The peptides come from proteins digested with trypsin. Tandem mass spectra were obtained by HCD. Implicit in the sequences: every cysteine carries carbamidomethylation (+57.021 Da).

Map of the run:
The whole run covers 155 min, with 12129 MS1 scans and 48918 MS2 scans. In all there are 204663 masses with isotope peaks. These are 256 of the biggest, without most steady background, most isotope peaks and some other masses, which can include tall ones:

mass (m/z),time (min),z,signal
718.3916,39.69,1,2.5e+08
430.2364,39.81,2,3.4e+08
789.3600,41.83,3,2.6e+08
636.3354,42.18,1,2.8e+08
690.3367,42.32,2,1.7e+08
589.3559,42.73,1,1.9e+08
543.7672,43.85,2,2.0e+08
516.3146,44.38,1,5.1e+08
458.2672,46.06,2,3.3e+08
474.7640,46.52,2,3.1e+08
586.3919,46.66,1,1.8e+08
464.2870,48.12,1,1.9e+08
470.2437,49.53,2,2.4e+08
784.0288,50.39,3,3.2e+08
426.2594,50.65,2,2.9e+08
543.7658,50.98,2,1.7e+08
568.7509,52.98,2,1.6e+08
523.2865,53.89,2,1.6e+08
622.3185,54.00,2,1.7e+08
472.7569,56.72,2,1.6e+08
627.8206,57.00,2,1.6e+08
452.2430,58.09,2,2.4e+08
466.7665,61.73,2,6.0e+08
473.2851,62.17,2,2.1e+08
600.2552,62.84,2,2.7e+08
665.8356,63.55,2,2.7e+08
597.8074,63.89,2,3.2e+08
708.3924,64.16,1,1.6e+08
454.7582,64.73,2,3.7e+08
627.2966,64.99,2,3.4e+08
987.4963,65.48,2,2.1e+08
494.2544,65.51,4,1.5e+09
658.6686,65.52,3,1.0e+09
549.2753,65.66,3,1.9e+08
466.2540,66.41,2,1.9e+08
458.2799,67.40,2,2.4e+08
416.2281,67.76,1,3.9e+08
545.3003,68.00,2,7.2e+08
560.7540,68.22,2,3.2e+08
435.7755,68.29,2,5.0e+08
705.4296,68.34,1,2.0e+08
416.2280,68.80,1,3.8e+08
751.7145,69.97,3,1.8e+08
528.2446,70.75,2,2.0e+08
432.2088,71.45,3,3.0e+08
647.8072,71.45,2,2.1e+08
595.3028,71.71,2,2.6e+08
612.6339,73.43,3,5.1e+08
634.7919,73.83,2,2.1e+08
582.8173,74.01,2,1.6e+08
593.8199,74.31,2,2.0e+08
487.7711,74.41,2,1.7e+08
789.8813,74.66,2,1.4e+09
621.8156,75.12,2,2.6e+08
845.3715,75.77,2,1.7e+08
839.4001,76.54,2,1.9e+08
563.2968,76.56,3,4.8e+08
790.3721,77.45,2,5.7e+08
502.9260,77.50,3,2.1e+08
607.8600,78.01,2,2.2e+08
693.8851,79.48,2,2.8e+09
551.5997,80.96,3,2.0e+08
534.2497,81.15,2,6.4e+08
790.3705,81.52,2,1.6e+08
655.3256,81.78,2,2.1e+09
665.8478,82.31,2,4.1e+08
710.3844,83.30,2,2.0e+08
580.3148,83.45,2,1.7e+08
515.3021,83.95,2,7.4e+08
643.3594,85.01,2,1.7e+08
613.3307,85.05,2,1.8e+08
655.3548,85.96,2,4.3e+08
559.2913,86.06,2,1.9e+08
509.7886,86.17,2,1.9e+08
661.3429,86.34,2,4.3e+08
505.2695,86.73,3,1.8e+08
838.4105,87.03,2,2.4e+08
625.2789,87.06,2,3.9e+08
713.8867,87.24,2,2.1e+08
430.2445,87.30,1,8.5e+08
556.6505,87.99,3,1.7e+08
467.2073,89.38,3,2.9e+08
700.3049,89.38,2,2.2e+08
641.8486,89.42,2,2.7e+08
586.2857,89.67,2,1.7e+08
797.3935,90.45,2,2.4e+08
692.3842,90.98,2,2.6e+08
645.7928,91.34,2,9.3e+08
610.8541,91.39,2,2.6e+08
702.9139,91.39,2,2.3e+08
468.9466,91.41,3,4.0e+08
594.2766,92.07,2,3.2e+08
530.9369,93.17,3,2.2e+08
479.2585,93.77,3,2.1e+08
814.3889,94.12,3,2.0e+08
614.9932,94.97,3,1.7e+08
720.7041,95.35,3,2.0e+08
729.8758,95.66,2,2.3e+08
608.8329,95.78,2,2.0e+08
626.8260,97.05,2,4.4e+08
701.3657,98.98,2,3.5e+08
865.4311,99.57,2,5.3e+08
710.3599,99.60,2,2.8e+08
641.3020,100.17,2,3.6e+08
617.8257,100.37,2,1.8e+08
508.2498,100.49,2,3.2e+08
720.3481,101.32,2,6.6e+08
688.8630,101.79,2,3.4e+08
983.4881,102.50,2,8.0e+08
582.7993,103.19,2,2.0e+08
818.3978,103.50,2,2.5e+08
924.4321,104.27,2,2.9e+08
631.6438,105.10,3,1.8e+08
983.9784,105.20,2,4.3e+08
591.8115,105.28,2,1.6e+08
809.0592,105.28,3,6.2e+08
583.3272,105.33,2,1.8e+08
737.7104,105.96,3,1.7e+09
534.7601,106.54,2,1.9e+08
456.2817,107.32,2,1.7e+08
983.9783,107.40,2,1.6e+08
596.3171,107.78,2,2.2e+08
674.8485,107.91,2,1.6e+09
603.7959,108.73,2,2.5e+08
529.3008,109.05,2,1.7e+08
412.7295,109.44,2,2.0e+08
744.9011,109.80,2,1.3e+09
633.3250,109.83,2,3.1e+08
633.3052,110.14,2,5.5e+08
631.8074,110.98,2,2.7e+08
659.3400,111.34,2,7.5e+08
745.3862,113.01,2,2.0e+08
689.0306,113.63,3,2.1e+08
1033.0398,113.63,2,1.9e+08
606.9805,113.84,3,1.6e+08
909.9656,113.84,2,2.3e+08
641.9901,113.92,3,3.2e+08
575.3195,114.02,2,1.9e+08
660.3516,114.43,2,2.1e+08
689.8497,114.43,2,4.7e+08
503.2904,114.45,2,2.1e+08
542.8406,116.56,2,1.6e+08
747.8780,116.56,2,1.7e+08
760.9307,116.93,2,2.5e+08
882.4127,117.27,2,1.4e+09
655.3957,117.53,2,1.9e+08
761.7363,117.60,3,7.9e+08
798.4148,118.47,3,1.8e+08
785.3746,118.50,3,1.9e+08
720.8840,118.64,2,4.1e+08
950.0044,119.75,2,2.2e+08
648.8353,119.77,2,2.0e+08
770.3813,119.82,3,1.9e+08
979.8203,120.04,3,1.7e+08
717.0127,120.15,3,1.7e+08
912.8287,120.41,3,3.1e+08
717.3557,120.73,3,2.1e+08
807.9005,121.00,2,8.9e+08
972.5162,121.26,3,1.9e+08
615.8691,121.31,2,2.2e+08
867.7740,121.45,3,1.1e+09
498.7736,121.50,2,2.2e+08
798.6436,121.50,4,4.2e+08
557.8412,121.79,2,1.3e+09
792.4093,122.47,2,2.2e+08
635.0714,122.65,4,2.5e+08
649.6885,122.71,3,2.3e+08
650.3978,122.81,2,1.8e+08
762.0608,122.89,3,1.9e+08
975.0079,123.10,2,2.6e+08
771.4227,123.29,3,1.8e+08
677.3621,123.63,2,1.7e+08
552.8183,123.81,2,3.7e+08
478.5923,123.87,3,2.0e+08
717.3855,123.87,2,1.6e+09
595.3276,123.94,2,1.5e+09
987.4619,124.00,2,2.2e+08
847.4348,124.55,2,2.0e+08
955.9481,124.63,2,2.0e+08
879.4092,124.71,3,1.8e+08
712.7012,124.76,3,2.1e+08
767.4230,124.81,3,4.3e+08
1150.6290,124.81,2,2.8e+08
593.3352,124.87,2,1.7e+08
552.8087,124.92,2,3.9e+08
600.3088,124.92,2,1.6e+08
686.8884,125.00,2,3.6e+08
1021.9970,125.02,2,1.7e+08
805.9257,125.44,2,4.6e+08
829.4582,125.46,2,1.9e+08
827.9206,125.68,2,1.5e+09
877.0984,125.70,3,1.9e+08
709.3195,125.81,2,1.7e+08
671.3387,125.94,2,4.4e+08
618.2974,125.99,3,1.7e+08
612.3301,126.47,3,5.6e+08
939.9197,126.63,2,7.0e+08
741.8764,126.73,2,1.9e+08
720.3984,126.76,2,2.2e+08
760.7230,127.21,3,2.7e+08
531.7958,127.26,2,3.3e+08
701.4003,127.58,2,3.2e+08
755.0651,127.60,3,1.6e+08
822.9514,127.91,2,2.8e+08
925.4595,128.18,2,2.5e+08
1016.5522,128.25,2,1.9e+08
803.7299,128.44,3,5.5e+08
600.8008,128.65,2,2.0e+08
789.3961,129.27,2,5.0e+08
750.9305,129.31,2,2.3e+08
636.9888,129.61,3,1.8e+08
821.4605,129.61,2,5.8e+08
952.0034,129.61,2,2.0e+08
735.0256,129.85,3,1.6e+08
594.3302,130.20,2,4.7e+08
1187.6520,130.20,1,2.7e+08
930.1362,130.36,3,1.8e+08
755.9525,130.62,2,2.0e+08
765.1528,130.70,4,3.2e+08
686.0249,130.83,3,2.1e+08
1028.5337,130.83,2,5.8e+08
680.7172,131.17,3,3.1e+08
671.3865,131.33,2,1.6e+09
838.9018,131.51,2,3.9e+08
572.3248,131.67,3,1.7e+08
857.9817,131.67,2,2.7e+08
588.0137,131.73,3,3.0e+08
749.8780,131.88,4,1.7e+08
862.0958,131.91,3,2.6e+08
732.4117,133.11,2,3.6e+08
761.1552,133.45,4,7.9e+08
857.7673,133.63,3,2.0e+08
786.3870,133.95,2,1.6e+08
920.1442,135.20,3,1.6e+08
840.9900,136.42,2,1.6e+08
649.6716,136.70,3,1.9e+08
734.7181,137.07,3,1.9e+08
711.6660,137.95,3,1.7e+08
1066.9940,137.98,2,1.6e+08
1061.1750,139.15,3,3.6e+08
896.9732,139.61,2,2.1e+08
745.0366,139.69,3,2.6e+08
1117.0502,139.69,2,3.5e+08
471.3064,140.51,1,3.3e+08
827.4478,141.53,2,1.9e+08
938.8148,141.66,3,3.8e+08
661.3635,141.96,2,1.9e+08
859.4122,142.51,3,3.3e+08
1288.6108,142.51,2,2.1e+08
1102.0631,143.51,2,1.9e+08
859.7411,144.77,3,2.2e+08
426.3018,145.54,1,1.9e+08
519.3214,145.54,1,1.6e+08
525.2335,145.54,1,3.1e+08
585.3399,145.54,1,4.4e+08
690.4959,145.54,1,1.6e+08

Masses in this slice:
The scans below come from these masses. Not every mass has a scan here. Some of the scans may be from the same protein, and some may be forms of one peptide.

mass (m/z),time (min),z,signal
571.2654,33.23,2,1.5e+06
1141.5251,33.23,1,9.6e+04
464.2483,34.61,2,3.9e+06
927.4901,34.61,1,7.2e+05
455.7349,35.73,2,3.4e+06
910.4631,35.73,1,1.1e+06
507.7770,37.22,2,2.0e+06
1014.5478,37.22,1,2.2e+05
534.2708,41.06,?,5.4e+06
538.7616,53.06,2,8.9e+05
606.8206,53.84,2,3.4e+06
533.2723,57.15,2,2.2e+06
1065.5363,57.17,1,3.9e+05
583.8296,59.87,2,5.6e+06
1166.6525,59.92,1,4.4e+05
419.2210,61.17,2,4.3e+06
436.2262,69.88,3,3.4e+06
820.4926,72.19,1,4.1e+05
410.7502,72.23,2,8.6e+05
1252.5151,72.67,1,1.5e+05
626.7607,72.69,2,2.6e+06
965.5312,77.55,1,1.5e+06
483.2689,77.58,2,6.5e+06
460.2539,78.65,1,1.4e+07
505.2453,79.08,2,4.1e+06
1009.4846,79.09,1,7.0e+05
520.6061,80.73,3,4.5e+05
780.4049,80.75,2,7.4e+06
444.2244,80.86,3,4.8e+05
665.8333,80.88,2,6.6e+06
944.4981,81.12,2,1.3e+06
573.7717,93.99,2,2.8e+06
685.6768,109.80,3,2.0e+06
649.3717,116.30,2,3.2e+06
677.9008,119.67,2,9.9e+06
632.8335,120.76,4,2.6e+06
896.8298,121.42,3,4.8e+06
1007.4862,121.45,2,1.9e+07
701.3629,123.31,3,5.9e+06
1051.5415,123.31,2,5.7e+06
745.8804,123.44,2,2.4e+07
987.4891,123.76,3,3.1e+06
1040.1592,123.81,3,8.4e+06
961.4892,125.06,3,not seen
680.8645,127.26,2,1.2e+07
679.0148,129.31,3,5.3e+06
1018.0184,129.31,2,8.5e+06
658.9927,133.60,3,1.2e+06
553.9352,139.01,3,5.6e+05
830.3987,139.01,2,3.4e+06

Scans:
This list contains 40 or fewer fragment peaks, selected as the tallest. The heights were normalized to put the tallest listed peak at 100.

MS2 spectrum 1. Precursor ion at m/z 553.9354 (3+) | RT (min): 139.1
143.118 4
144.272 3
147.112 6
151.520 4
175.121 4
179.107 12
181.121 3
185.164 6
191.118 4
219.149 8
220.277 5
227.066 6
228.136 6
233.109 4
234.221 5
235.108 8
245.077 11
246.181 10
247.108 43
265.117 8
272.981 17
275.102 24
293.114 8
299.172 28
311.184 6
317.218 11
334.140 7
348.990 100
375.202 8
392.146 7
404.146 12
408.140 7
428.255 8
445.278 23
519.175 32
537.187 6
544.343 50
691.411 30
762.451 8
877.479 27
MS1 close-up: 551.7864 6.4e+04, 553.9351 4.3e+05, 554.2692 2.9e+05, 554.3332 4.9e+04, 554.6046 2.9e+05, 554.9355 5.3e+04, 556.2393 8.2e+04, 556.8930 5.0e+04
Leading candidate: EYEDFVDAFVQAVK [secure, 99%]
Protein: NAD-dependent malic enzyme (maeA, Q6MJE4)
Peak assignments: 147.112: y1; 227.066: int. ED-H2O; 228.136: int. VQ; 245.077: int. ED; 246.181: y2; 265.117: a2; 275.102: b2-H2O; 293.114: b2; 299.172: int. VQA; 317.218: y3; 334.140: int. DAF; 375.202: int. FVQ; 392.146: int. EDF; 404.146: b3-H2O; 408.140: int. YED; 428.255: y4-NH3; 445.278: y4; 519.175: b4-H2O; 537.187: b4; 544.343: y5; 691.411: y6; 762.451: y7; 877.479: y8

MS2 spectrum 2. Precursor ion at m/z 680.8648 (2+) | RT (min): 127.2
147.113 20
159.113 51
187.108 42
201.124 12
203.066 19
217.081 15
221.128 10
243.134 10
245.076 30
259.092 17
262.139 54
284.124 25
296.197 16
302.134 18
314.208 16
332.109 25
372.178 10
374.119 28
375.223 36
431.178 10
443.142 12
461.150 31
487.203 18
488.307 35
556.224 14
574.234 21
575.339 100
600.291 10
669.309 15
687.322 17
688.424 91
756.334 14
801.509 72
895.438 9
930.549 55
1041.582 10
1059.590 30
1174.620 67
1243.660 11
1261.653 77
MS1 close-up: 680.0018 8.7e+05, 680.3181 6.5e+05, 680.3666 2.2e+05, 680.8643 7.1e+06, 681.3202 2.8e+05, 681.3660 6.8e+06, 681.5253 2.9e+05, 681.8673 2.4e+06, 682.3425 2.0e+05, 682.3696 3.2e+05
Leading candidate: VSDEELLSLIDK [secure, 99%]
Protein: NAD-dependent malic enzyme (maeA, Q6MJE4)
Peak assignments: 147.113: y1; 159.113: a2; 187.108: b2; 201.124: int. LS; 203.066: int. SD; 217.081: int. DE-CO; 243.134: int. EL; 245.076: int. DE; 259.092: int. EE; 262.139: y2; 284.124: b3-H2O; 296.197: int. LLS-H2O; 302.134: b3; 314.208: int. LLS; 332.109: int. SDE; 372.178: int. EEL; 374.119: int. DEE; 375.223: y3; 431.178: b4; 461.150: int. SDEE; 487.203: int. DEEL; 488.307: y4; 575.339: y5; 688.424: y6; 801.509: y7; 930.549: y8; 1041.582: y9-H2O; 1059.590: y9; 1174.620: y10; 1261.653: y11

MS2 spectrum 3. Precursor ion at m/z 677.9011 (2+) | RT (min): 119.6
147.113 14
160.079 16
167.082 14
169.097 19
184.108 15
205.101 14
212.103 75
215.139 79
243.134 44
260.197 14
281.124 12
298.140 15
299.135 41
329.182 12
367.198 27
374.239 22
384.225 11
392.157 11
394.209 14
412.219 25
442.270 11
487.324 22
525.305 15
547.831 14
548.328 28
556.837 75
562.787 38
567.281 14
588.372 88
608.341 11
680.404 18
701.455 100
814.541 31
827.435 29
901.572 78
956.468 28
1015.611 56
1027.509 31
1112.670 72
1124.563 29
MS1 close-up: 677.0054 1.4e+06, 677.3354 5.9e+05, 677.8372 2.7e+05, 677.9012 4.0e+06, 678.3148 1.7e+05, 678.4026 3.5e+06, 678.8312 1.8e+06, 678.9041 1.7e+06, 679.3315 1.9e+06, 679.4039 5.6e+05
Leading candidate: IEPNSLITLNLK [secure, 99%]
Protein: FecR protein domain-containing protein (Bd2405, Q6MKI5)
Peak assignments: 147.113: y1; 184.108: int. PN-CO; 212.103: int. PN; 215.139: a2; 243.134: b2; 260.197: y2; 281.124: int. PNS-H2O; 299.135: int. PNS; 329.182: int. TLN; 374.239: y3; 412.219: int. PNSL; 487.324: y4; 525.305: int. PNSLI; 547.831: y10-H2O++; 548.328: y10-NH3++; 556.837: y10++; 588.372: y5; 701.455: y6; 814.541: y7; 901.572: y8; 1015.611: y9; 1112.670: y10

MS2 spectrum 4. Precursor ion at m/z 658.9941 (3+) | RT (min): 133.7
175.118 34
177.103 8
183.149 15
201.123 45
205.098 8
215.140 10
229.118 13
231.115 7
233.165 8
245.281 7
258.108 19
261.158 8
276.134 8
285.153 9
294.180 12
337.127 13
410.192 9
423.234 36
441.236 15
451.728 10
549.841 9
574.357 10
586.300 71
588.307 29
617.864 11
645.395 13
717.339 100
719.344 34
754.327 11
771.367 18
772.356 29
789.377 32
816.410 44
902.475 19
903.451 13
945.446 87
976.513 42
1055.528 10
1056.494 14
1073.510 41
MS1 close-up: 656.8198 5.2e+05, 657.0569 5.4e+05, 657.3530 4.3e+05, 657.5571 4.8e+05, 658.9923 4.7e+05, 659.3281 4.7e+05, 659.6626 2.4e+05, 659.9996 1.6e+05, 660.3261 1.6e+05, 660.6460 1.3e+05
Leading candidate: PLTEFSNIQEVMYTFR [secure, 99%]
Protein: FecR protein domain-containing protein (Bd2405, Q6MKI5)
Peak assignments: 175.118: y1; 183.149: a2; 201.123: int. EV-CO; 215.140: int. LT; 229.118: int. EV; 231.115: int. VM; 258.108: int. QE; 294.180: b3-H2O; 423.234: y3; 441.236: b4; 586.300: y4; 588.307: b5; 717.339: y5; 771.367: b7-H2O; 772.356: b7-NH3; 789.377: b7; 816.410: y6; 902.475: b8; 945.446: y7; 1056.494: y8-NH3; 1073.510: y8

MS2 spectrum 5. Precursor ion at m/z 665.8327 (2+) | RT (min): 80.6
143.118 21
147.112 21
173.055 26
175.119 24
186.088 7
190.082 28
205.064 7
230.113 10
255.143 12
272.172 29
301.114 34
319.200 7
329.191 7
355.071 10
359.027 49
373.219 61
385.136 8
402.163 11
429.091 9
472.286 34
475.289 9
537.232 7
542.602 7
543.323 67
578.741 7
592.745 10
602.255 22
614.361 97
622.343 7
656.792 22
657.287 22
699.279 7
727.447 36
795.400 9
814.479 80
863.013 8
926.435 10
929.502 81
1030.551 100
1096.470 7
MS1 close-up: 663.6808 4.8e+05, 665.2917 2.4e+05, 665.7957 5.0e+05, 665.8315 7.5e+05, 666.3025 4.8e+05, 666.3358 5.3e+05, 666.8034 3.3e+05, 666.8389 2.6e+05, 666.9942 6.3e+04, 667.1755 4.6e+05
Leading candidate: DGQTDSLAAVTPR [secure, 99%]
Protein: FecR protein domain-containing protein (Bd2405, Q6MKI5)
Peak assignments: 173.055: b2; 175.119: y1; 186.088: int. GQ; 230.113: int. QT; 255.143: y2-NH3; 272.172: y2; 301.114: b3; 373.219: y3; 385.136: b4-NH3; 402.163: b4; 472.286: y4; 543.323: y5; 614.361: y6; 727.447: y7; 814.479: y8; 929.502: y9; 1030.551: y10

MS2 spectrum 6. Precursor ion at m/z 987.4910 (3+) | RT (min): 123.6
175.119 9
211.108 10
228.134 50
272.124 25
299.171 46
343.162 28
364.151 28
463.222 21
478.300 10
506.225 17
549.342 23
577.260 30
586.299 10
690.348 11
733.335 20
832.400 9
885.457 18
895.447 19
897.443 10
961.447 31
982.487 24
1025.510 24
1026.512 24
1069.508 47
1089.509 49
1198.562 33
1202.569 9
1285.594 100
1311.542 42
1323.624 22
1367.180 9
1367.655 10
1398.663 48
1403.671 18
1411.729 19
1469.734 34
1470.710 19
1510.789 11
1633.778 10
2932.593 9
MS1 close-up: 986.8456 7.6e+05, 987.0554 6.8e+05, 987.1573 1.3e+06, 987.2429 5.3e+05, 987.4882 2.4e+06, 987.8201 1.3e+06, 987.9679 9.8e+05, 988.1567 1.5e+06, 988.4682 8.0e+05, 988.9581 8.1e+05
Leading candidate: VQALDEANKPLTEFSNIQEVM[Oxidation]YTFR with an M+1 precursor [probable, 90%]
Protein: FecR protein domain-containing protein (Bd2405, Q6MKI5)
Peak assignments: 175.119: y1; 211.108: b2-NH3; 228.134: b2; 299.171: b3; 364.151: int. EFS; 586.299: y4; 733.335: y5; 832.400: y6; 897.443: y7-CH4SO; 961.447: y7; 1025.510: y8-CH4SO; 1026.512: y8-CH4SO isotope; 1089.509: y8; 1403.671: y11

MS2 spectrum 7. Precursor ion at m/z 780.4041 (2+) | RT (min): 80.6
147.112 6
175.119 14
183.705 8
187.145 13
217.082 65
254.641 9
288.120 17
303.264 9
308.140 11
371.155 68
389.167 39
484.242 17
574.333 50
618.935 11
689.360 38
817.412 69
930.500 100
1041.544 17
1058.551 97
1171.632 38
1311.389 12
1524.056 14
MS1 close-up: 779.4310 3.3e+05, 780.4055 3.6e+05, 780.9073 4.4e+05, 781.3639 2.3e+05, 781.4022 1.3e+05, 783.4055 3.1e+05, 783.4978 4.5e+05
Leading candidate: SEATIQLQDGTQIR [secure, 99%]
Protein: FecR protein domain-containing protein (Bd2405, Q6MKI5)
Peak assignments: 175.119: y1; 217.082: b2; 288.120: b3; 371.155: b4-H2O; 389.167: b4; 484.242: b5-H2O; 574.333: y5; 689.360: y6; 817.412: y7; 930.500: y8; 1041.544: y9-NH3; 1058.551: y9; 1171.632: y10

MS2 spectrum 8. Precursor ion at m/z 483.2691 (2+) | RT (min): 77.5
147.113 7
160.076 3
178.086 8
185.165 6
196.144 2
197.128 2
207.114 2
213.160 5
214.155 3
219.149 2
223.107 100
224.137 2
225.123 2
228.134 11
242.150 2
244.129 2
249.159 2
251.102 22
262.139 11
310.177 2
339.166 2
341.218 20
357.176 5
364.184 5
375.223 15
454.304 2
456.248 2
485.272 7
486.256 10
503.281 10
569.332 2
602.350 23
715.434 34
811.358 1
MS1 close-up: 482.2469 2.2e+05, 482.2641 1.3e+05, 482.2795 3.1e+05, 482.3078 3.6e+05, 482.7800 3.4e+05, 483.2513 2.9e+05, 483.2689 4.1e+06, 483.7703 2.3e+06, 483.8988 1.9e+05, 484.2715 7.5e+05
Leading candidate: SYLVQIDK [secure, 99%]
Protein: FecR protein domain-containing protein (Bd2405, Q6MKI5)
Peak assignments: 147.113: y1; 185.165: int. LV-CO; 213.160: int. LV; 214.155: int. QI-CO; 223.107: a2; 228.134: int. VQ; 242.150: int. QI; 244.129: y2-H2O; 251.102: b2; 262.139: y2; 341.218: int. LVQ; 357.176: int. QID; 364.184: b3; 375.223: y3; 454.304: int. LVQI; 485.272: y4-H2O; 486.256: y4-NH3; 503.281: y4; 602.350: y5; 715.434: y6

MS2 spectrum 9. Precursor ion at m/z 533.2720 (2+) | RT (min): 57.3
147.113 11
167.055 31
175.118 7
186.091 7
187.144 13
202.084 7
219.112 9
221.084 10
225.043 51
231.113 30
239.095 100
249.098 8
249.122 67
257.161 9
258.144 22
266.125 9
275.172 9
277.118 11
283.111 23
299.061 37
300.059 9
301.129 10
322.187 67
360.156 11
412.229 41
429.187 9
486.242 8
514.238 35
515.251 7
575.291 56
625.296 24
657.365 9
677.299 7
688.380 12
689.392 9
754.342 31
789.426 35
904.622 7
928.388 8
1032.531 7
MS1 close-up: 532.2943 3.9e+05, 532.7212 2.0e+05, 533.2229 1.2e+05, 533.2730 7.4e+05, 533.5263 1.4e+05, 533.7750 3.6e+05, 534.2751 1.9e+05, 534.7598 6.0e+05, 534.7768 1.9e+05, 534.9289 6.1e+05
Leading candidate: EFTLYHQK [secure, 99%]
Protein: FecR protein domain-containing protein (Bd2405, Q6MKI5)
Peak assignments: 147.113: y1; 249.122: a2; 257.161: y2-H2O; 258.144: y2-NH3; 275.172: y2; 277.118: b2; 360.156: b3-H2O; 412.229: y3; 429.187: int. YHQ; 575.291: y4; 688.380: y5; 789.426: y6

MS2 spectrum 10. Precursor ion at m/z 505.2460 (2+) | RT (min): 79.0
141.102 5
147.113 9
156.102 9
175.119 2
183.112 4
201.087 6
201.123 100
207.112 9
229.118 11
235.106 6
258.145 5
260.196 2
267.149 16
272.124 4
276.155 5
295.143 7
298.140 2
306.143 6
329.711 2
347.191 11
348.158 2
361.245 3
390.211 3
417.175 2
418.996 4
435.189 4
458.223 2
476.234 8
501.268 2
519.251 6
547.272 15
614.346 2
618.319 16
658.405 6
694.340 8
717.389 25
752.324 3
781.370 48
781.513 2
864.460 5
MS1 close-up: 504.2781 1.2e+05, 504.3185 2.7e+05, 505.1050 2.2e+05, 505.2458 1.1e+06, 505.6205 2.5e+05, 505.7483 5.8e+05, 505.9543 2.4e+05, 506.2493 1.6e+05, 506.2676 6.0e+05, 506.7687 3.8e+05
Leading candidate: DISFAEAEK [secure, 99%]
Protein: FecR protein domain-containing protein (Bd2405, Q6MKI5)
Peak assignments: 147.113: y1; 201.087: int. AE; 201.123: a2; 207.112: int. SF-CO; 229.118: b2; 235.106: int. SF; 258.145: y2-H2O; 272.124: int. AEA; 276.155: y2; 298.140: b3-H2O; 306.143: int. SFA; 347.191: y3; 435.189: int. SFAE; 458.223: y4-H2O; 476.234: y4; 547.272: y5; 694.340: y6; 781.370: y7

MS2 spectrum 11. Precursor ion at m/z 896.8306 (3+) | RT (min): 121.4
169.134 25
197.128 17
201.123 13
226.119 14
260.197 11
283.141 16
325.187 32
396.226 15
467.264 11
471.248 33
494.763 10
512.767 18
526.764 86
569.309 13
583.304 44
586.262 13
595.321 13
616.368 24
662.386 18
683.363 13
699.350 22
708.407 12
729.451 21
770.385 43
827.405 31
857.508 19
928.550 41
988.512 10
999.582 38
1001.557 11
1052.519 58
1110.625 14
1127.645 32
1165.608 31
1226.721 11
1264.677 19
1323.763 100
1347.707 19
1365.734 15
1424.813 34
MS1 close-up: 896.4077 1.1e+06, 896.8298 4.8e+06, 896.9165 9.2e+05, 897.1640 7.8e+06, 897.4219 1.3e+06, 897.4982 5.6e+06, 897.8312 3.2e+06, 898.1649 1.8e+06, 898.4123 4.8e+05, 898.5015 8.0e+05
Leading candidate: M[Oxidation]SITHLAGPQIVTPVQAAQINLELK [secure, 99%]
Protein: FecR protein domain-containing protein (Bd2405, Q6MKI5)
Peak assignments: 169.134: int. PV-CO; 197.128: int. PV; 201.123: int. SI; 226.119: int. PQ; 260.197: y2; 283.141: int. GPQ; 325.187: int. PVQ; 396.226: int. GPQI; 467.264: int. PVQAA; 526.764: b10++; 583.304: b11++; 586.262: b5; 595.321: int. PVQAAQ; 616.368: y5; 662.386: y12++; 683.363: b13++; 699.350: b6; 729.451: y6; 770.385: b7; 827.405: b8; 857.508: y7; 928.550: y8; 999.582: y9; 1052.519: b10; 1110.625: y10-NH3; 1127.645: y10; 1165.608: b11; 1226.721: y11; 1264.677: b12; 1323.763: y12; 1347.707: b13-H2O; 1365.734: b13; 1424.813: y13

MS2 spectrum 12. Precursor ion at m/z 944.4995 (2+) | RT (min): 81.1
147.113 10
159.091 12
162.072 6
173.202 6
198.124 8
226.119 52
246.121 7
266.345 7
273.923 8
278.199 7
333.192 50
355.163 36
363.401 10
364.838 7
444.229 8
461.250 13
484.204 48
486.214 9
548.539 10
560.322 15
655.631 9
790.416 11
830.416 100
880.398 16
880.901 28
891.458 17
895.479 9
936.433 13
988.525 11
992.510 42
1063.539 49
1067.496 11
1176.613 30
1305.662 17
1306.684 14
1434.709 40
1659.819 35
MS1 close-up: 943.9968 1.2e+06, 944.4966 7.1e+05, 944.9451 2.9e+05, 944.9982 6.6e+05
Leading candidate: VKPQEELATTTEVQWK with an M+1 precursor [secure, 99%]
Protein: FecR protein domain-containing protein (Bd2405, Q6MKI5)
Peak assignments: 147.113: y1; 159.091: immonium W; 198.124: int. PQ-CO; 226.119: int. PQ; 333.192: y2; 355.163: int. PQE; 444.229: y3-NH3; 461.250: y3; 484.204: int. PQEE; 560.322: y4; 790.416: y6; 830.416: y14++; 891.458: y7; 895.479: b8; 992.510: y8; 1063.539: y9; 1176.613: y10; 1305.662: y11; 1434.709: y12; 1659.819: y14

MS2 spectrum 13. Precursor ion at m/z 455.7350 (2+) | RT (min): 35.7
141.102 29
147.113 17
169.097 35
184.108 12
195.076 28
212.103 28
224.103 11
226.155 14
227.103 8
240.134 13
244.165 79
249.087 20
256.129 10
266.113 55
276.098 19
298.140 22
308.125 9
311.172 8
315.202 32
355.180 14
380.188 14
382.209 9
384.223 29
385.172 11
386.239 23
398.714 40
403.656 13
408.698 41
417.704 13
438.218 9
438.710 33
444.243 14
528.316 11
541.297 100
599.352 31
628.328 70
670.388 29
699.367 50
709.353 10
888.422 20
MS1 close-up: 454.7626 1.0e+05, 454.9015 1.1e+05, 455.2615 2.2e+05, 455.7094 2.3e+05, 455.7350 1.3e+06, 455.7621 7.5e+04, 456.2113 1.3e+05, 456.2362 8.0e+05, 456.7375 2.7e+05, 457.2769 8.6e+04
Leading candidate: NPASPEAPK [secure, 99%]
Protein: FecR protein domain-containing protein (Bd2405, Q6MKI5)
Peak assignments: 141.102: int. PA-CO; 147.113: y1; 169.097: int. PA; 184.108: a2; 195.076: b2-NH3; 212.103: b2; 226.155: y2-H2O; 227.103: int. PE; 244.165: y2; 256.129: int. PAS; 266.113: b3-NH3; 298.140: int. PEA; 315.202: y3; 385.172: int. ASPE; 398.714: y8++; 444.243: y4; 541.297: y5; 628.328: y6; 699.367: y7

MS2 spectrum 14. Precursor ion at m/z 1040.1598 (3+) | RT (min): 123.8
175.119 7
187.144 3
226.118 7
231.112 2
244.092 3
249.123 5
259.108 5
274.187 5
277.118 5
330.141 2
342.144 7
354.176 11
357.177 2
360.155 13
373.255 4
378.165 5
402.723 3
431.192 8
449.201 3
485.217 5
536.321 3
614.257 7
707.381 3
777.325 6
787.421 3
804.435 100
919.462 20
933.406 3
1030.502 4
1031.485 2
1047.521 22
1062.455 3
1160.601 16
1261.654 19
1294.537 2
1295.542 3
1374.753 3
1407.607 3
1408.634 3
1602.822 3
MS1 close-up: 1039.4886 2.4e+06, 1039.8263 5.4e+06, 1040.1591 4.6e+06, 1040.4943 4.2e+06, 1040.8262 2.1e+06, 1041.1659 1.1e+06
Leading candidate: EFTAPQQMEYSTTGGNLTLQDPGNYVVR with an M+2 precursor [secure, 99%]
Protein: FecR protein domain-containing protein (Bd2405, Q6MKI5)
Peak assignments: 175.119: y1; 226.118: int. PQ; 244.092: int. QD; 249.123: a2; 259.108: b2-H2O; 274.187: y2; 277.118: b2; 330.141: int. TGGN; 354.176: int. PQQ; 357.177: int. LQD; 360.155: b3-H2O; 373.255: y3; 378.165: b3; 402.723: y7++; 431.192: b4-H2O; 449.201: b4; 485.217: int. PQQM; 536.321: y4; 614.257: int. PQQME; 707.381: y6; 777.325: int. PQQMEY; 804.435: y7; 919.462: y8; 933.406: b8; 1030.502: y9-NH3; 1047.521: y9; 1062.455: b9; 1160.601: y10; 1261.654: y11; 1294.537: b11-H2O; 1295.542: b11-H2O isotope; 1602.822: y15

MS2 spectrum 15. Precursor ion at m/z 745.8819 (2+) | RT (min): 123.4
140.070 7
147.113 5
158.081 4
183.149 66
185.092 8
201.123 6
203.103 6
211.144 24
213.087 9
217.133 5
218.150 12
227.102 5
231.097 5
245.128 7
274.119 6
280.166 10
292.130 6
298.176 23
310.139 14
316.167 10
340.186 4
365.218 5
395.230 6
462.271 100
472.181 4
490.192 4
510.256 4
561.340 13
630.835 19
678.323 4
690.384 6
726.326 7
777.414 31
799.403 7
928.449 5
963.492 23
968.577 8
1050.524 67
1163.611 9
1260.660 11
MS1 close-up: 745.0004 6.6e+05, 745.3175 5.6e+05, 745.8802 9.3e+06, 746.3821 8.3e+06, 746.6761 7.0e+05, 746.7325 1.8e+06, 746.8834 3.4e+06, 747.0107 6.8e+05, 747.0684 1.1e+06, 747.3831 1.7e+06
Leading candidate: ETPISWSEVPFAK [secure, 99%]
Protein: FecR protein domain-containing protein (Bd2405, Q6MKI5)
Peak assignments: 147.113: y1; 183.149: int. PI-CO; 201.123: y2-NH3; 203.103: a2; 211.144: int. PI; 213.087: b2-H2O; 217.133: int. PF-CO; 218.150: y2; 231.097: b2; 245.128: int. PF; 274.119: int. SW; 280.166: int. PIS-H2O; 298.176: int. PIS; 310.139: b3-H2O; 316.167: int. PFA; 365.218: y3; 462.271: y4; 490.192: int. SWSE; 510.256: b5-H2O; 561.340: y5; 630.835: y11++; 690.384: y6; 777.414: y7; 963.492: y8; 1050.524: y9; 1163.611: y10; 1260.660: y11

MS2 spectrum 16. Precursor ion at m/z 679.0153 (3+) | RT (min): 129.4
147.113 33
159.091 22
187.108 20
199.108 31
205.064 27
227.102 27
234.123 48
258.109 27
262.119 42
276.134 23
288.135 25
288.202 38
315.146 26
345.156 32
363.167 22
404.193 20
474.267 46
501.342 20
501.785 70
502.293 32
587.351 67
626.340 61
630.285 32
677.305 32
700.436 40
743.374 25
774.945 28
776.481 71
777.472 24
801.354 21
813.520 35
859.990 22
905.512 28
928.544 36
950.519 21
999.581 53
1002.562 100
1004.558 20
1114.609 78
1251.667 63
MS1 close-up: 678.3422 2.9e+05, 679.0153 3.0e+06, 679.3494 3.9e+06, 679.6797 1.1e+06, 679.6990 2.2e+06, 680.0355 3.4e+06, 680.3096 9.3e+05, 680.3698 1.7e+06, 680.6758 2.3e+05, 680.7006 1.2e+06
Leading candidate: NFTWQVAADPEFQQIIK [secure, 99%]
Protein: FecR protein domain-containing protein (Bd2405, Q6MKI5)
Peak assignments: 147.113: y1; 159.091: immonium W; 234.123: a2; 258.109: int. AAD; 262.119: b2; 345.156: b3-H2O; 363.167: b3; 404.193: int. FQQ; 501.342: y4; 501.785: y8++; 630.285: int. PEFQQ; 677.305: b5; 743.374: int. PEFQQI; 905.512: y7; 1002.562: y8
Likely co-fragmented peptide: M[Oxidation]GNGLLAIHDADILLGELR, charge 3, m/z 679.70; its peaks: 205.064: b2; 288.202: y2; 474.267: y4; 587.351: y5; 700.436: y6; 813.520: y7; 928.544: y8; 999.581: y9; 1114.609: y10; 1251.667: y11

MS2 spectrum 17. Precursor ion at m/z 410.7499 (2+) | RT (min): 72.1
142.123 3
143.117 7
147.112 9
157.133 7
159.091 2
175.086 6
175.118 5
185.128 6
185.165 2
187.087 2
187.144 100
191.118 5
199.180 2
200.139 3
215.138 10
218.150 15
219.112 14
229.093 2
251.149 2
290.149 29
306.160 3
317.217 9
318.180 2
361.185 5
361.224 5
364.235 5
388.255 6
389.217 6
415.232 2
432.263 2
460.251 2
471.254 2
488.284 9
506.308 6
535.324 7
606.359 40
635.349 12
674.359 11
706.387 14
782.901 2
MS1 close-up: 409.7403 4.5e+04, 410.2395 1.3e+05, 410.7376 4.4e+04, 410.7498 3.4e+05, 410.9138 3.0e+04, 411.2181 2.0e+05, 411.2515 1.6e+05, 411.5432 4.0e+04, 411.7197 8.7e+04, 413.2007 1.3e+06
Leading candidate: TIAFAVAK [secure, 99%]
Protein: NAD-dependent malic enzyme (maeA, Q6MJE4)
Peak assignments: 147.112: y1; 157.133: int. IA-CO; 185.128: int. IA; 187.144: a2; 191.118: int. AF-CO; 200.139: y2-H2O; 215.138: b2; 218.150: y2; 219.112: int. AF; 290.149: int. AFA; 317.217: y3; 318.180: int. FAV; 388.255: y4; 389.217: int. AFAV; 415.232: b4-H2O; 535.324: y5; 606.359: y6

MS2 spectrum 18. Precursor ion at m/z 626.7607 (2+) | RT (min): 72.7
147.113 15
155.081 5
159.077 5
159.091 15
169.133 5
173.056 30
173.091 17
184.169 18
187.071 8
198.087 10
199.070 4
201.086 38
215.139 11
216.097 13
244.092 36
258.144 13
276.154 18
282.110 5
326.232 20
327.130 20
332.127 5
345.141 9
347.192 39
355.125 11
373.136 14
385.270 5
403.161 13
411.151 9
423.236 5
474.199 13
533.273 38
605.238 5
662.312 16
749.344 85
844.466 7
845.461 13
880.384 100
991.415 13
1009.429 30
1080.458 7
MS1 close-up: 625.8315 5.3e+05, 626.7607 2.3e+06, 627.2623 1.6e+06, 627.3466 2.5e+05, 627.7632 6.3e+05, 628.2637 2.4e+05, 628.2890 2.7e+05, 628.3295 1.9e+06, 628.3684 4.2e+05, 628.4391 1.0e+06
Leading candidate: GDAEMSEWAEK [secure, 99%]
Protein: FecR protein domain-containing protein (Bd2405, Q6MKI5)
Peak assignments: 147.113: y1; 159.077: int. DA-CO; 159.091: immonium W; 173.056: b2; 173.091: int. AE-CO; 187.071: int. DA; 201.086: int. AE; 216.097: a3; 244.092: b3; 258.144: y2-H2O; 276.154: y2; 332.127: int. AEM; 345.141: a4; 347.192: y3; 355.125: b4-H2O; 373.136: b4; 403.161: int. SEW; 474.199: int. SEWA; 533.273: y4; 662.312: y5; 749.344: y6; 880.384: y7; 991.415: y8-H2O; 1009.429: y8; 1080.458: y9

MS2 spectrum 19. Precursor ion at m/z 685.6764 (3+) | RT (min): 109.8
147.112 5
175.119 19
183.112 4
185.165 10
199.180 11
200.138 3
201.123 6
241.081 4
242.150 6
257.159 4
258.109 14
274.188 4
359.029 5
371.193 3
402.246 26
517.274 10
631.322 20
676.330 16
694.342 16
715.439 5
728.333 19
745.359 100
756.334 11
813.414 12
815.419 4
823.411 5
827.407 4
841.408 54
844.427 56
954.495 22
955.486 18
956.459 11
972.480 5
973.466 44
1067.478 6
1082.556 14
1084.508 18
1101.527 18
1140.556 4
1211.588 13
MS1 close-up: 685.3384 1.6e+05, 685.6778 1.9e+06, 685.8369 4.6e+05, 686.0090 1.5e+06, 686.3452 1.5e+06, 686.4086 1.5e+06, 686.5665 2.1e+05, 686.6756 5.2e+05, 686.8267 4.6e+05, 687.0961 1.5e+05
Leading candidate: KVDYSTFLQEVNNDQVR [secure, 99%]
Protein: ATP-dependent zinc metalloprotease FtsH (ftsH, Q8X9L0, Escherichia coli)
Peak assignments: 175.119: y1; 242.150: int. LQ; 257.159: y2-NH3; 258.109: int. QE; 274.188: y2; 371.193: int. LQE; 402.246: y3; 517.274: y4; 631.322: y5; 676.330: b6-H2O; 694.342: b6; 728.333: y6-NH3; 745.359: y6; 813.414: a7; 841.408: b7; 844.427: y7; 954.495: b8; 973.466: y8; 1082.556: b9; 1084.508: y9-NH3; 1101.527: y9; 1211.588: b10

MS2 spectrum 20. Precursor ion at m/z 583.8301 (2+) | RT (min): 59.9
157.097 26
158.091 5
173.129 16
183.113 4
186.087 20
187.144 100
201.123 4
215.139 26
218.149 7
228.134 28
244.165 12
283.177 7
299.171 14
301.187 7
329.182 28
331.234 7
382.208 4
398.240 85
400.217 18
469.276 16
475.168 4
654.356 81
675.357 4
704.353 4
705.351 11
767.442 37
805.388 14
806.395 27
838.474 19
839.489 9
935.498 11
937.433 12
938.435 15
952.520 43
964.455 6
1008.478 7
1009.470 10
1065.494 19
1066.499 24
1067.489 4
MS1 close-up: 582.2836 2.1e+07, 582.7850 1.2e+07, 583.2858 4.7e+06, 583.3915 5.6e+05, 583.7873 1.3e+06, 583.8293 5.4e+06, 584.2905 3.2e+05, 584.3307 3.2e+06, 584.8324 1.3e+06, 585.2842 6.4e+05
Leading candidate: TINAIGQAPGPK [secure, 99%]
Protein: FecR protein domain-containing protein (Bd2405, Q6MKI5)
Peak assignments: 158.091: int. NA-CO; 186.087: int. NA; 187.144: a2; 215.139: b2; 228.134: int. IN; 244.165: y2; 283.177: y3-H2O; 299.171: y6++; 301.187: y3; 329.182: b3; 382.208: b4-H2O; 398.240: y4; 400.217: b4; 469.276: y5; 654.356: y7; 767.442: y8; 838.474: y9; 935.498: y10-NH3; 952.520: y10

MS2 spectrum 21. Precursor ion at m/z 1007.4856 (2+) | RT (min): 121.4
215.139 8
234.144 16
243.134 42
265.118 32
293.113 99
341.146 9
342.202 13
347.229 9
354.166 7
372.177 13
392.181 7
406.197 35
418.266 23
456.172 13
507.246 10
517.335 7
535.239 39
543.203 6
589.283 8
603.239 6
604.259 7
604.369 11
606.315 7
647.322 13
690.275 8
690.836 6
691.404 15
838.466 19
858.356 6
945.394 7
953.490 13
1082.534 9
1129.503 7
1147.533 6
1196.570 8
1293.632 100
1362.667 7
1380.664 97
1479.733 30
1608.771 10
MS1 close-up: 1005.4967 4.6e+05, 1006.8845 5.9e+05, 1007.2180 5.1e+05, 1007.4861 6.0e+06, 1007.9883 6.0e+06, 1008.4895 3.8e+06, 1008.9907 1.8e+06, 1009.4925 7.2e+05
Leading candidate: YELEVSPNEDFSSVALSK [secure, 99%]
Protein: FecR protein domain-containing protein (Bd2405, Q6MKI5)
Peak assignments: 215.139: int. EL-CO; 234.144: y2; 243.134: int. EL; 265.118: a2; 293.113: b2; 341.146: int. PNE; 342.202: int. LEV; 347.229: y3; 354.166: int. ELE-H2O; 372.177: int. ELE; 406.197: b3; 418.266: y4; 456.172: int. PNED; 507.246: a4; 517.335: y5; 535.239: b4; 603.239: int. PNEDF; 604.369: y6; 647.322: y12++; 690.275: int. PNEDFS; 690.836: y13++; 691.404: y7; 838.466: y8; 953.490: y9; 1082.534: y10; 1196.570: y11; 1293.632: y12; 1380.664: y13; 1479.733: y14; 1608.771: y15

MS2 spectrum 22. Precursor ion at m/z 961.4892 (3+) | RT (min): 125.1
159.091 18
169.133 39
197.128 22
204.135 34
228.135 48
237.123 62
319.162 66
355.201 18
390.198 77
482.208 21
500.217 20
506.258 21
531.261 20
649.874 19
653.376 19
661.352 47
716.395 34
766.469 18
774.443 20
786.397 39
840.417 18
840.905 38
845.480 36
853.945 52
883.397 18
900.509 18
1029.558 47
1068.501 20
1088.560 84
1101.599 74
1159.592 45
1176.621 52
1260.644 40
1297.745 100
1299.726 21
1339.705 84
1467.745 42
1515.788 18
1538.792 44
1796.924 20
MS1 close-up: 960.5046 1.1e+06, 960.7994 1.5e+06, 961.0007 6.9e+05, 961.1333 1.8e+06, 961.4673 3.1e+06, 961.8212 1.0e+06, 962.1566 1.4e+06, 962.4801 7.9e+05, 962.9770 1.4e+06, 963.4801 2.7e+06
Leading candidate: VQGQTASNNVSPWSEPVSFTLNLAAHK [uncertain, 60%] or something else [uncertain, 40%]
Protein: FecR protein domain-containing protein (Bd2405, Q6MKI5), if the peptide is right
Peak assignments: 159.091: immonium W; 228.135: b2; 500.217: int. PWSE; 653.376: y6; 766.469: y7; 883.397: b9-NH3; 1068.501: b11-H2O; 1101.599: y10; 1297.745: y12; 1796.924: y16

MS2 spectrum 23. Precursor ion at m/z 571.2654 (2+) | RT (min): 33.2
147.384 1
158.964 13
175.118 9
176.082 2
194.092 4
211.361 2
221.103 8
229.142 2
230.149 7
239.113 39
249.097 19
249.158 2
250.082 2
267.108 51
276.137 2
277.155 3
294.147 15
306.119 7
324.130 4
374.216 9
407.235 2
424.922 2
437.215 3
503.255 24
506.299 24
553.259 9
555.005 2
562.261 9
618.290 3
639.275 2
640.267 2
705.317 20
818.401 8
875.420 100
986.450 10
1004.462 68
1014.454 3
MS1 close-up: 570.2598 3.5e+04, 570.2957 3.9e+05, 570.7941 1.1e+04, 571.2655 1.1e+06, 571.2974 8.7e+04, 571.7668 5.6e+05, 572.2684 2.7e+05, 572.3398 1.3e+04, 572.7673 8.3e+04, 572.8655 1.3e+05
Leading candidate: HEGLSDEQAR [secure, 99%]
Protein: NAD-dependent malic enzyme (maeA, Q6MJE4)
Peak assignments: 175.118: y1; 239.113: a2; 249.097: b2-H2O; 267.108: b2; 306.119: b3-H2O; 324.130: b3; 374.216: y3; 437.215: b4; 503.255: y4; 562.261: p-H2O++; 618.290: y5; 639.275: b6; 705.317: y6; 818.401: y7; 875.420: y8; 986.450: y9-H2O; 1004.462: y9

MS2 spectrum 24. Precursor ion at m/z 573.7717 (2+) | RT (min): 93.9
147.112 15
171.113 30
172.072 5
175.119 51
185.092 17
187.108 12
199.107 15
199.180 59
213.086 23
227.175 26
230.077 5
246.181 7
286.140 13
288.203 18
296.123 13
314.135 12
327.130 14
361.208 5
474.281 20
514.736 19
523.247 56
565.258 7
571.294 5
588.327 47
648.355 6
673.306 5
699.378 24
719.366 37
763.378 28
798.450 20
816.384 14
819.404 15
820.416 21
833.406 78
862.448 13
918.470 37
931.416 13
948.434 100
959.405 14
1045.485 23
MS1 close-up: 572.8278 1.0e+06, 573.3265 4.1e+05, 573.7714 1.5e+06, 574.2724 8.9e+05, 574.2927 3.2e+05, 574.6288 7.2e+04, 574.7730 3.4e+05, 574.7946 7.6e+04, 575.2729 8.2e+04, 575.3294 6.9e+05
Leading candidate: TPDNMNWLR [secure, 99%]
Protein: FecR protein domain-containing protein (Bd2405, Q6MKI5)
Peak assignments: 171.113: a2; 175.119: y1; 185.092: int. PD-CO; 199.107: b2; 213.086: int. PD; 230.077: int. DN; 286.140: a3; 288.203: y2; 296.123: b3-H2O; 314.135: b3; 327.130: int. PDN; 474.281: y3; 514.736: y8-NH3++; 523.247: y8++; 565.258: p-NH3++; 571.294: y4-NH3; 588.327: y4; 719.366: y5; 816.384: y6-NH3; 833.406: y6; 931.416: y7-NH3; 948.434: y7; 1045.485: y8

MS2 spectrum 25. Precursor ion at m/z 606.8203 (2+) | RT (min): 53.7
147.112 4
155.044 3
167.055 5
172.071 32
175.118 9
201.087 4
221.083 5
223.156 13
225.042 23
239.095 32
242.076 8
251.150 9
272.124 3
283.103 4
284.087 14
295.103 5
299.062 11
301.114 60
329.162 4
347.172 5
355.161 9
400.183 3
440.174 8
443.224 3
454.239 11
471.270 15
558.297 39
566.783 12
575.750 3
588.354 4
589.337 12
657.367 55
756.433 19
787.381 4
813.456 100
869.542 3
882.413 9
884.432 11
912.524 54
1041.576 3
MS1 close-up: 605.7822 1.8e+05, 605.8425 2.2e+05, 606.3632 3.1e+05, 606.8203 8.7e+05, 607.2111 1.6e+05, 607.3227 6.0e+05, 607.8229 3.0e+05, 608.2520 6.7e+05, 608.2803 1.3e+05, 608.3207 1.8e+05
Leading candidate: NGEVGVVSPAQR [secure, 99%]
Protein: FecR protein domain-containing protein (Bd2405, Q6MKI5)
Peak assignments: 155.044: b2-NH3; 172.071: b2; 175.118: y1; 283.103: b3-H2O; 284.087: b3-NH3; 301.114: b3; 400.183: b4; 440.174: b5-NH3; 454.239: y4-NH3; 471.270: y4; 558.297: y5; 657.367: y6; 756.433: y7; 813.456: y8; 912.524: y9; 1041.576: y10

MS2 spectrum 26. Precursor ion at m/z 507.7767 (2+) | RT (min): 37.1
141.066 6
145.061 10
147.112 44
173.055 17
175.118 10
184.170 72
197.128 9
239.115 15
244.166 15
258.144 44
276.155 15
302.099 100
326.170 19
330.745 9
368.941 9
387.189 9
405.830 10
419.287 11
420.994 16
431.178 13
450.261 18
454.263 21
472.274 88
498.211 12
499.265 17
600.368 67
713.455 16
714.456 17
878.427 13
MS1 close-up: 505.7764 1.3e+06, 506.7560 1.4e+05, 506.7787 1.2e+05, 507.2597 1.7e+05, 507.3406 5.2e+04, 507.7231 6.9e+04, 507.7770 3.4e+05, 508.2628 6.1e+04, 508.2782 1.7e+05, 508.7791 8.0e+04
Leading candidate: DGEIKPVEK [secure, 99%]
Protein: FecR protein domain-containing protein (Bd2405, Q6MKI5)
Peak assignments: 145.061: a2; 147.112: y1; 173.055: b2; 197.128: int. PV; 258.144: y2-H2O; 276.155: y2; 302.099: b3; 326.170: int. PVE; 450.261: y8++; 454.263: y4-H2O; 472.274: y4; 499.265: p-NH3++; 600.368: y5; 713.455: y6

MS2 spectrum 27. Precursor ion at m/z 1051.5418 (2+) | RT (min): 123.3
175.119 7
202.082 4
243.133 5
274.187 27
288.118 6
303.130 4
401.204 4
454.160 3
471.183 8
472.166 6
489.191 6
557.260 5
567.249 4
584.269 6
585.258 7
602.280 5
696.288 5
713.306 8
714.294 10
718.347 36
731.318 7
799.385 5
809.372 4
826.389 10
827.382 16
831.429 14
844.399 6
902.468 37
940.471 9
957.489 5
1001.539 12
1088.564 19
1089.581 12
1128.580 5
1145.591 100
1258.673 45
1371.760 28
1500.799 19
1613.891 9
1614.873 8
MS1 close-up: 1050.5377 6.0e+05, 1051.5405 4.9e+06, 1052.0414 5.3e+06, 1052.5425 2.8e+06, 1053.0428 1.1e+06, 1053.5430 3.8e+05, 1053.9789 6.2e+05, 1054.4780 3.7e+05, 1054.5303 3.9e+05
Leading candidate: SNTGELELIGSVAISQNDVR [secure, 99%]
Protein: FecR protein domain-containing protein (Bd2405, Q6MKI5)
Peak assignments: 175.119: y1; 202.082: b2; 243.133: int. EL; 274.187: y2; 288.118: int. TGE; 303.130: b3; 401.204: int. TGEL; 471.183: b5-H2O; 472.166: b5-NH3; 489.191: b5; 584.269: b6-H2O; 602.280: b6; 713.306: b7-H2O; 714.294: b7-NH3; 718.347: y6; 731.318: b7; 826.389: b8-H2O; 827.382: b8-NH3; 831.429: y7; 844.399: b8; 902.468: y8; 957.489: b9; 1001.539: y9; 1088.564: y10; 1145.591: y11; 1258.673: y12; 1371.760: y13; 1500.799: y14; 1613.891: y15

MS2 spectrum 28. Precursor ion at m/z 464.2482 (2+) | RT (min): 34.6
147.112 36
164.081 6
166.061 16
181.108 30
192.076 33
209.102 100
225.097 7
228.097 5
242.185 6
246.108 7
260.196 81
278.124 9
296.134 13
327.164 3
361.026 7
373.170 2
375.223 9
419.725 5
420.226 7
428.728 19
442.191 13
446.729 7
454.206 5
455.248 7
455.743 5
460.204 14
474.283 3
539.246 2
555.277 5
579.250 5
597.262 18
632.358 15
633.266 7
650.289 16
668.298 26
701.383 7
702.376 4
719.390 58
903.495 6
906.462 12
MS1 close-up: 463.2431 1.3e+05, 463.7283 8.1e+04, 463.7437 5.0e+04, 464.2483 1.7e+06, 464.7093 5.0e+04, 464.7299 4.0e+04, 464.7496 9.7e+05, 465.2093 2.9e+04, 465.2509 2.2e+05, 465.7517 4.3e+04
Leading candidate: AHSGTVDLK [secure, 99%]
Protein: FecR protein domain-containing protein (Bd2405, Q6MKI5)
Peak assignments: 147.112: y1; 181.108: a2; 209.102: b2; 225.097: int. HS; 228.097: int. SGT-H2O; 242.185: y2-H2O; 246.108: int. SGT; 260.196: y2; 278.124: b3-H2O; 296.134: b3; 373.170: int. GTVD; 375.223: y3; 419.725: y8-H2O++; 428.728: y8++; 454.206: b5; 632.358: y6; 650.289: b7-H2O; 668.298: b7; 701.383: y7-H2O; 719.390: y7

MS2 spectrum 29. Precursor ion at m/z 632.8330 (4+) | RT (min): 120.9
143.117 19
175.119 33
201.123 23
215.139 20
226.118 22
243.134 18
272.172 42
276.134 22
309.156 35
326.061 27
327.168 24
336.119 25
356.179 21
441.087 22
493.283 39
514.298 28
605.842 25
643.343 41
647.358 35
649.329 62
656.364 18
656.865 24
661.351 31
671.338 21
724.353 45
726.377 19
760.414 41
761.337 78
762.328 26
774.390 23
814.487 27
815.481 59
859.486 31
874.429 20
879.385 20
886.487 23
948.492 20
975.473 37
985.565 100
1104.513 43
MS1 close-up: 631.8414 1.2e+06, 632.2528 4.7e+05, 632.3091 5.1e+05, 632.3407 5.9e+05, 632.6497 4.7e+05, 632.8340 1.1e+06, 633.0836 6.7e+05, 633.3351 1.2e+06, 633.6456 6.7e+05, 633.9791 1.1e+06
Leading candidate: THLNLHGLVPQTIETIEEQAER [probable, 90%]
Protein: NAD-dependent malic enzyme (maeA, Q6MJE4)
Peak assignments: 175.119: y1; 309.156: int. PQT-H2O; 327.168: int. PQT; 493.283: b9++; 605.842: b11++; 647.358: b12-H2O++; 656.364: b12++; 656.865: b12++ isotope; 726.377: y19+++; 761.337: y6; 874.429: y7; 886.487: b8; 975.473: y8; 985.565: b9; 1104.513: y9

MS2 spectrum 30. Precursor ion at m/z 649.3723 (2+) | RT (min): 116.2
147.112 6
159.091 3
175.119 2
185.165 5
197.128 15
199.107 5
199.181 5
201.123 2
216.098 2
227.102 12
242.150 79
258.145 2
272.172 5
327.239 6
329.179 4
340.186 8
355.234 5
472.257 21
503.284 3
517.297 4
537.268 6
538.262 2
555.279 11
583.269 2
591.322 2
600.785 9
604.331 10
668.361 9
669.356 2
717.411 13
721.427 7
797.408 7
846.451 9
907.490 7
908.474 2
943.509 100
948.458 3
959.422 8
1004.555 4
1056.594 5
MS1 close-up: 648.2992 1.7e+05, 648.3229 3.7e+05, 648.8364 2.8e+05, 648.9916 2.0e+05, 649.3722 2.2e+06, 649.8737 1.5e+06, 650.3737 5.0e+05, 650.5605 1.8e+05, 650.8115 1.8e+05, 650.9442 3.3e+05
Leading candidate: GALLPELSQIEK [secure, 99%]
Protein: NAD-dependent malic enzyme (maeA, Q6MJE4)
Peak assignments: 147.112: y1; 199.107: int. PE-CO; 201.123: int. LS; 216.098: int. SQ; 227.102: int. PE; 242.150: b3; 258.145: y2-H2O; 327.239: a4; 329.179: int. LSQ; 340.186: int. LPE; 355.234: b4; 472.257: y8++; 517.297: y4; 555.279: int. PELSQ; 604.331: y5; 668.361: int. PELSQI; 717.411: y6; 846.451: y7; 943.509: y8; 1056.594: y9

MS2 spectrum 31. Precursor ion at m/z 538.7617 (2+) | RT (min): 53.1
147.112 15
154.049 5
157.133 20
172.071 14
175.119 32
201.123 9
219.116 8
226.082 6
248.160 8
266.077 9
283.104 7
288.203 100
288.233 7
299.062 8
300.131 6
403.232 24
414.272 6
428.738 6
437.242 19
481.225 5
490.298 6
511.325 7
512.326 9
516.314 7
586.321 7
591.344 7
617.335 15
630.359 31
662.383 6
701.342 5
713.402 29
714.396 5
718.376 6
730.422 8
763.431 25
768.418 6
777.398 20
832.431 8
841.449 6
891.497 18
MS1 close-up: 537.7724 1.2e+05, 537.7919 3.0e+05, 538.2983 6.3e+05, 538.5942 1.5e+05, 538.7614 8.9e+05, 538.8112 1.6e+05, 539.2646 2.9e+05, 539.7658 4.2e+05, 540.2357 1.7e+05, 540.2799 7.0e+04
Leading candidate: NGQM[Oxidation]NLDLR [secure, 99%]
Protein: FecR protein domain-containing protein (Bd2405, Q6MKI5)
Peak assignments: 172.071: b2; 175.119: y1; 283.104: b3-NH3; 288.203: y2; 300.131: b3; 403.232: y3; 516.314: y4; 630.359: y5; 777.398: y6; 841.449: y7-CH4SO
Likely co-fragmented peptide: AIQTATTITR, charge 2, m/z 538.31; its peaks: 490.298: y4; 586.321: b6; 591.344: y5; 662.383: y6; 763.431: y7; 891.497: y8

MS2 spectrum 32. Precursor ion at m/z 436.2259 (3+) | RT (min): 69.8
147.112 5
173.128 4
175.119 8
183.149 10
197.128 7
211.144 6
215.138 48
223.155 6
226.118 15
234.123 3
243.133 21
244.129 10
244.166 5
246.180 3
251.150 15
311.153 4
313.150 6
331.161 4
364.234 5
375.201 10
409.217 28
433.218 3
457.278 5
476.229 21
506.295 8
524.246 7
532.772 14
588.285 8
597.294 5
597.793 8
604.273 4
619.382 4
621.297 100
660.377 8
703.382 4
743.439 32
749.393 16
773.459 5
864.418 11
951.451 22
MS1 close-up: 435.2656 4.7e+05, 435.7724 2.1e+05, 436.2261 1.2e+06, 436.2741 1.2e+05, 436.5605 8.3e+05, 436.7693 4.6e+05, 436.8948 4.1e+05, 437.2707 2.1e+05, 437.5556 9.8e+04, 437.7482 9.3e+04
Leading candidate: IEISDKPDFSR [secure, 99%]
Protein: FecR protein domain-containing protein (Bd2405, Q6MKI5)
Peak assignments: 175.119: y1; 215.138: a2; 243.133: b2; 244.129: int. DK; 311.153: y5++; 313.150: int. SDK-H2O; 331.161: int. SDK; 375.201: y6++; 409.217: y3; 476.229: y8++; 524.246: y4; 532.772: y9++; 588.285: y10-H2O++; 597.294: y10++; 597.793: y10++ isotope; 604.273: y5-NH3; 621.297: y5; 749.393: y6; 864.418: y7; 951.451: y8

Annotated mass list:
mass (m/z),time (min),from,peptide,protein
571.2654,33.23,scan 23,HEGLSDEQAR,maeA
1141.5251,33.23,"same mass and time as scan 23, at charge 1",HEGLSDEQAR,maeA
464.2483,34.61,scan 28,AHSGTVDLK,FecR protein domain-containing protein (Q6MKI5)
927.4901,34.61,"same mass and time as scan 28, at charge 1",AHSGTVDLK,FecR protein domain-containing protein (Q6MKI5)
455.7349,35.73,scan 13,NPASPEAPK,FecR protein domain-containing protein (Q6MKI5)
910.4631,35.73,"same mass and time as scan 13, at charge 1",NPASPEAPK,FecR protein domain-containing protein (Q6MKI5)
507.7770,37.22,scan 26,DGEIKPVEK,FecR protein domain-containing protein (Q6MKI5)
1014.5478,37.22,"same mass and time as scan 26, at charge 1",DGEIKPVEK,FecR protein domain-containing protein (Q6MKI5)
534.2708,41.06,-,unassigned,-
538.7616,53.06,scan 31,NGQM[Oxidation]NLDLR,FecR protein domain-containing protein (Q6MKI5)
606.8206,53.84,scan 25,NGEVGVVSPAQR,FecR protein domain-containing protein (Q6MKI5)
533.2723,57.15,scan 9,EFTLYHQK,FecR protein domain-containing protein (Q6MKI5)
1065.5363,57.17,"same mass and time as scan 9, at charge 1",EFTLYHQK,FecR protein domain-containing protein (Q6MKI5)
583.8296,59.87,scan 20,TINAIGQAPGPK,FecR protein domain-containing protein (Q6MKI5)
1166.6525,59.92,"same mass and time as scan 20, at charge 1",TINAIGQAPGPK,FecR protein domain-containing protein (Q6MKI5)
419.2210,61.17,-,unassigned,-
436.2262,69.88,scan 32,IEISDKPDFSR,FecR protein domain-containing protein (Q6MKI5)
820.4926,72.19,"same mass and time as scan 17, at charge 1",TIAFAVAK,maeA
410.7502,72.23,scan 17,TIAFAVAK,maeA
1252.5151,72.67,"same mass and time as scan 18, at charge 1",GDAEMSEWAEK,FecR protein domain-containing protein (Q6MKI5)
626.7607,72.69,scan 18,GDAEMSEWAEK,FecR protein domain-containing protein (Q6MKI5)
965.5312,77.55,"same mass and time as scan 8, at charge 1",SYLVQIDK,FecR protein domain-containing protein (Q6MKI5)
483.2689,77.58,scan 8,SYLVQIDK,FecR protein domain-containing protein (Q6MKI5)
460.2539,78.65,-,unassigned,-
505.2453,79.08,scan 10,DISFAEAEK,FecR protein domain-containing protein (Q6MKI5)
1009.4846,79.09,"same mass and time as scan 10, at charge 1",DISFAEAEK,FecR protein domain-containing protein (Q6MKI5)
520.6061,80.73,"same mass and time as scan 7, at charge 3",SEATIQLQDGTQIR,FecR protein domain-containing protein (Q6MKI5)
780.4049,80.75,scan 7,SEATIQLQDGTQIR,FecR protein domain-containing protein (Q6MKI5)
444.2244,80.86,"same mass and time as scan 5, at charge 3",DGQTDSLAAVTPR,FecR protein domain-containing protein (Q6MKI5)
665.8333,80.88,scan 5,DGQTDSLAAVTPR,FecR protein domain-containing protein (Q6MKI5)
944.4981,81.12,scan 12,VKPQEELATTTEVQWK with an M+1 precursor,FecR protein domain-containing protein (Q6MKI5)
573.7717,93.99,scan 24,TPDNMNWLR,FecR protein domain-containing protein (Q6MKI5)
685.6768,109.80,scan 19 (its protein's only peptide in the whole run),KVDYSTFLQEVNNDQVR,ftsH (rests on one peptide)
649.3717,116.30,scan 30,GALLPELSQIEK,maeA
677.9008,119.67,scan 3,IEPNSLITLNLK,FecR protein domain-containing protein (Q6MKI5)
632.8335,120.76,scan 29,THLNLHGLVPQTIETIEEQAER,maeA
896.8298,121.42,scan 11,M[Oxidation]SITHLAGPQIVTPVQAAQINLELK,FecR protein domain-containing protein (Q6MKI5)
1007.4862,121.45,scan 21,YELEVSPNEDFSSVALSK,FecR protein domain-containing protein (Q6MKI5)
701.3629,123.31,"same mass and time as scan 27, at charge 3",SNTGELELIGSVAISQNDVR,FecR protein domain-containing protein (Q6MKI5)
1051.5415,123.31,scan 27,SNTGELELIGSVAISQNDVR,FecR protein domain-containing protein (Q6MKI5)
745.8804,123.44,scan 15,ETPISWSEVPFAK,FecR protein domain-containing protein (Q6MKI5)
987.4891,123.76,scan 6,VQALDEANKPLTEFSNIQEVM[Oxidation]YTFR with an M+1 precursor,FecR protein domain-containing protein (Q6MKI5)
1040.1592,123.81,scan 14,EFTAPQQMEYSTTGGNLTLQDPGNYVVR with an M+2 precursor,FecR protein domain-containing protein (Q6MKI5)
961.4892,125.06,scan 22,VQGQTASNNVSPWSEPVSFTLNLAAHK (uncertain),"FecR protein domain-containing protein (Q6MKI5), if the peptide is right"
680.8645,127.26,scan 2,VSDEELLSLIDK,maeA
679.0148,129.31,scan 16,NFTWQVAADPEFQQIIK,FecR protein domain-containing protein (Q6MKI5)
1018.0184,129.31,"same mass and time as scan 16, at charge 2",NFTWQVAADPEFQQIIK,FecR protein domain-containing protein (Q6MKI5)
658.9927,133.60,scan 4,PLTEFSNIQEVMYTFR,FecR protein domain-containing protein (Q6MKI5)
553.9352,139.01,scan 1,EYEDFVDAFVQAVK,maeA
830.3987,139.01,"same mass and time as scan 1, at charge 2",EYEDFVDAFVQAVK,maeA

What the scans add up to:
- Scans 1, 2, 17, 23, 29 and 30: 6 peptides of NAD-dependent malic enzyme (maeA, Q6MJE4). These scans cover residues 38-59, 222-235, 320-329, 506-517, 521-528 and 539-550 of its 565 residues.
- Scans 3, 4, 5, 6, 7, 8, 9, 10, 11, 12, 13, 14, 15, 16, 18, 20, 21, 24, 25, 26, 27, 28, 31 and 32: 24 peptides of FecR protein domain-containing protein (Bd2405, Q6MKI5). These scans cover residues 36-55, 85-119, 162-170, 200-208, 215-223, 243-260, 288-340, 347-376, 436-444, 463-471, 525-557, 560-612, 654-664, 697-707 and 709-716 of its 722 residues. Scan 22 may belong here too.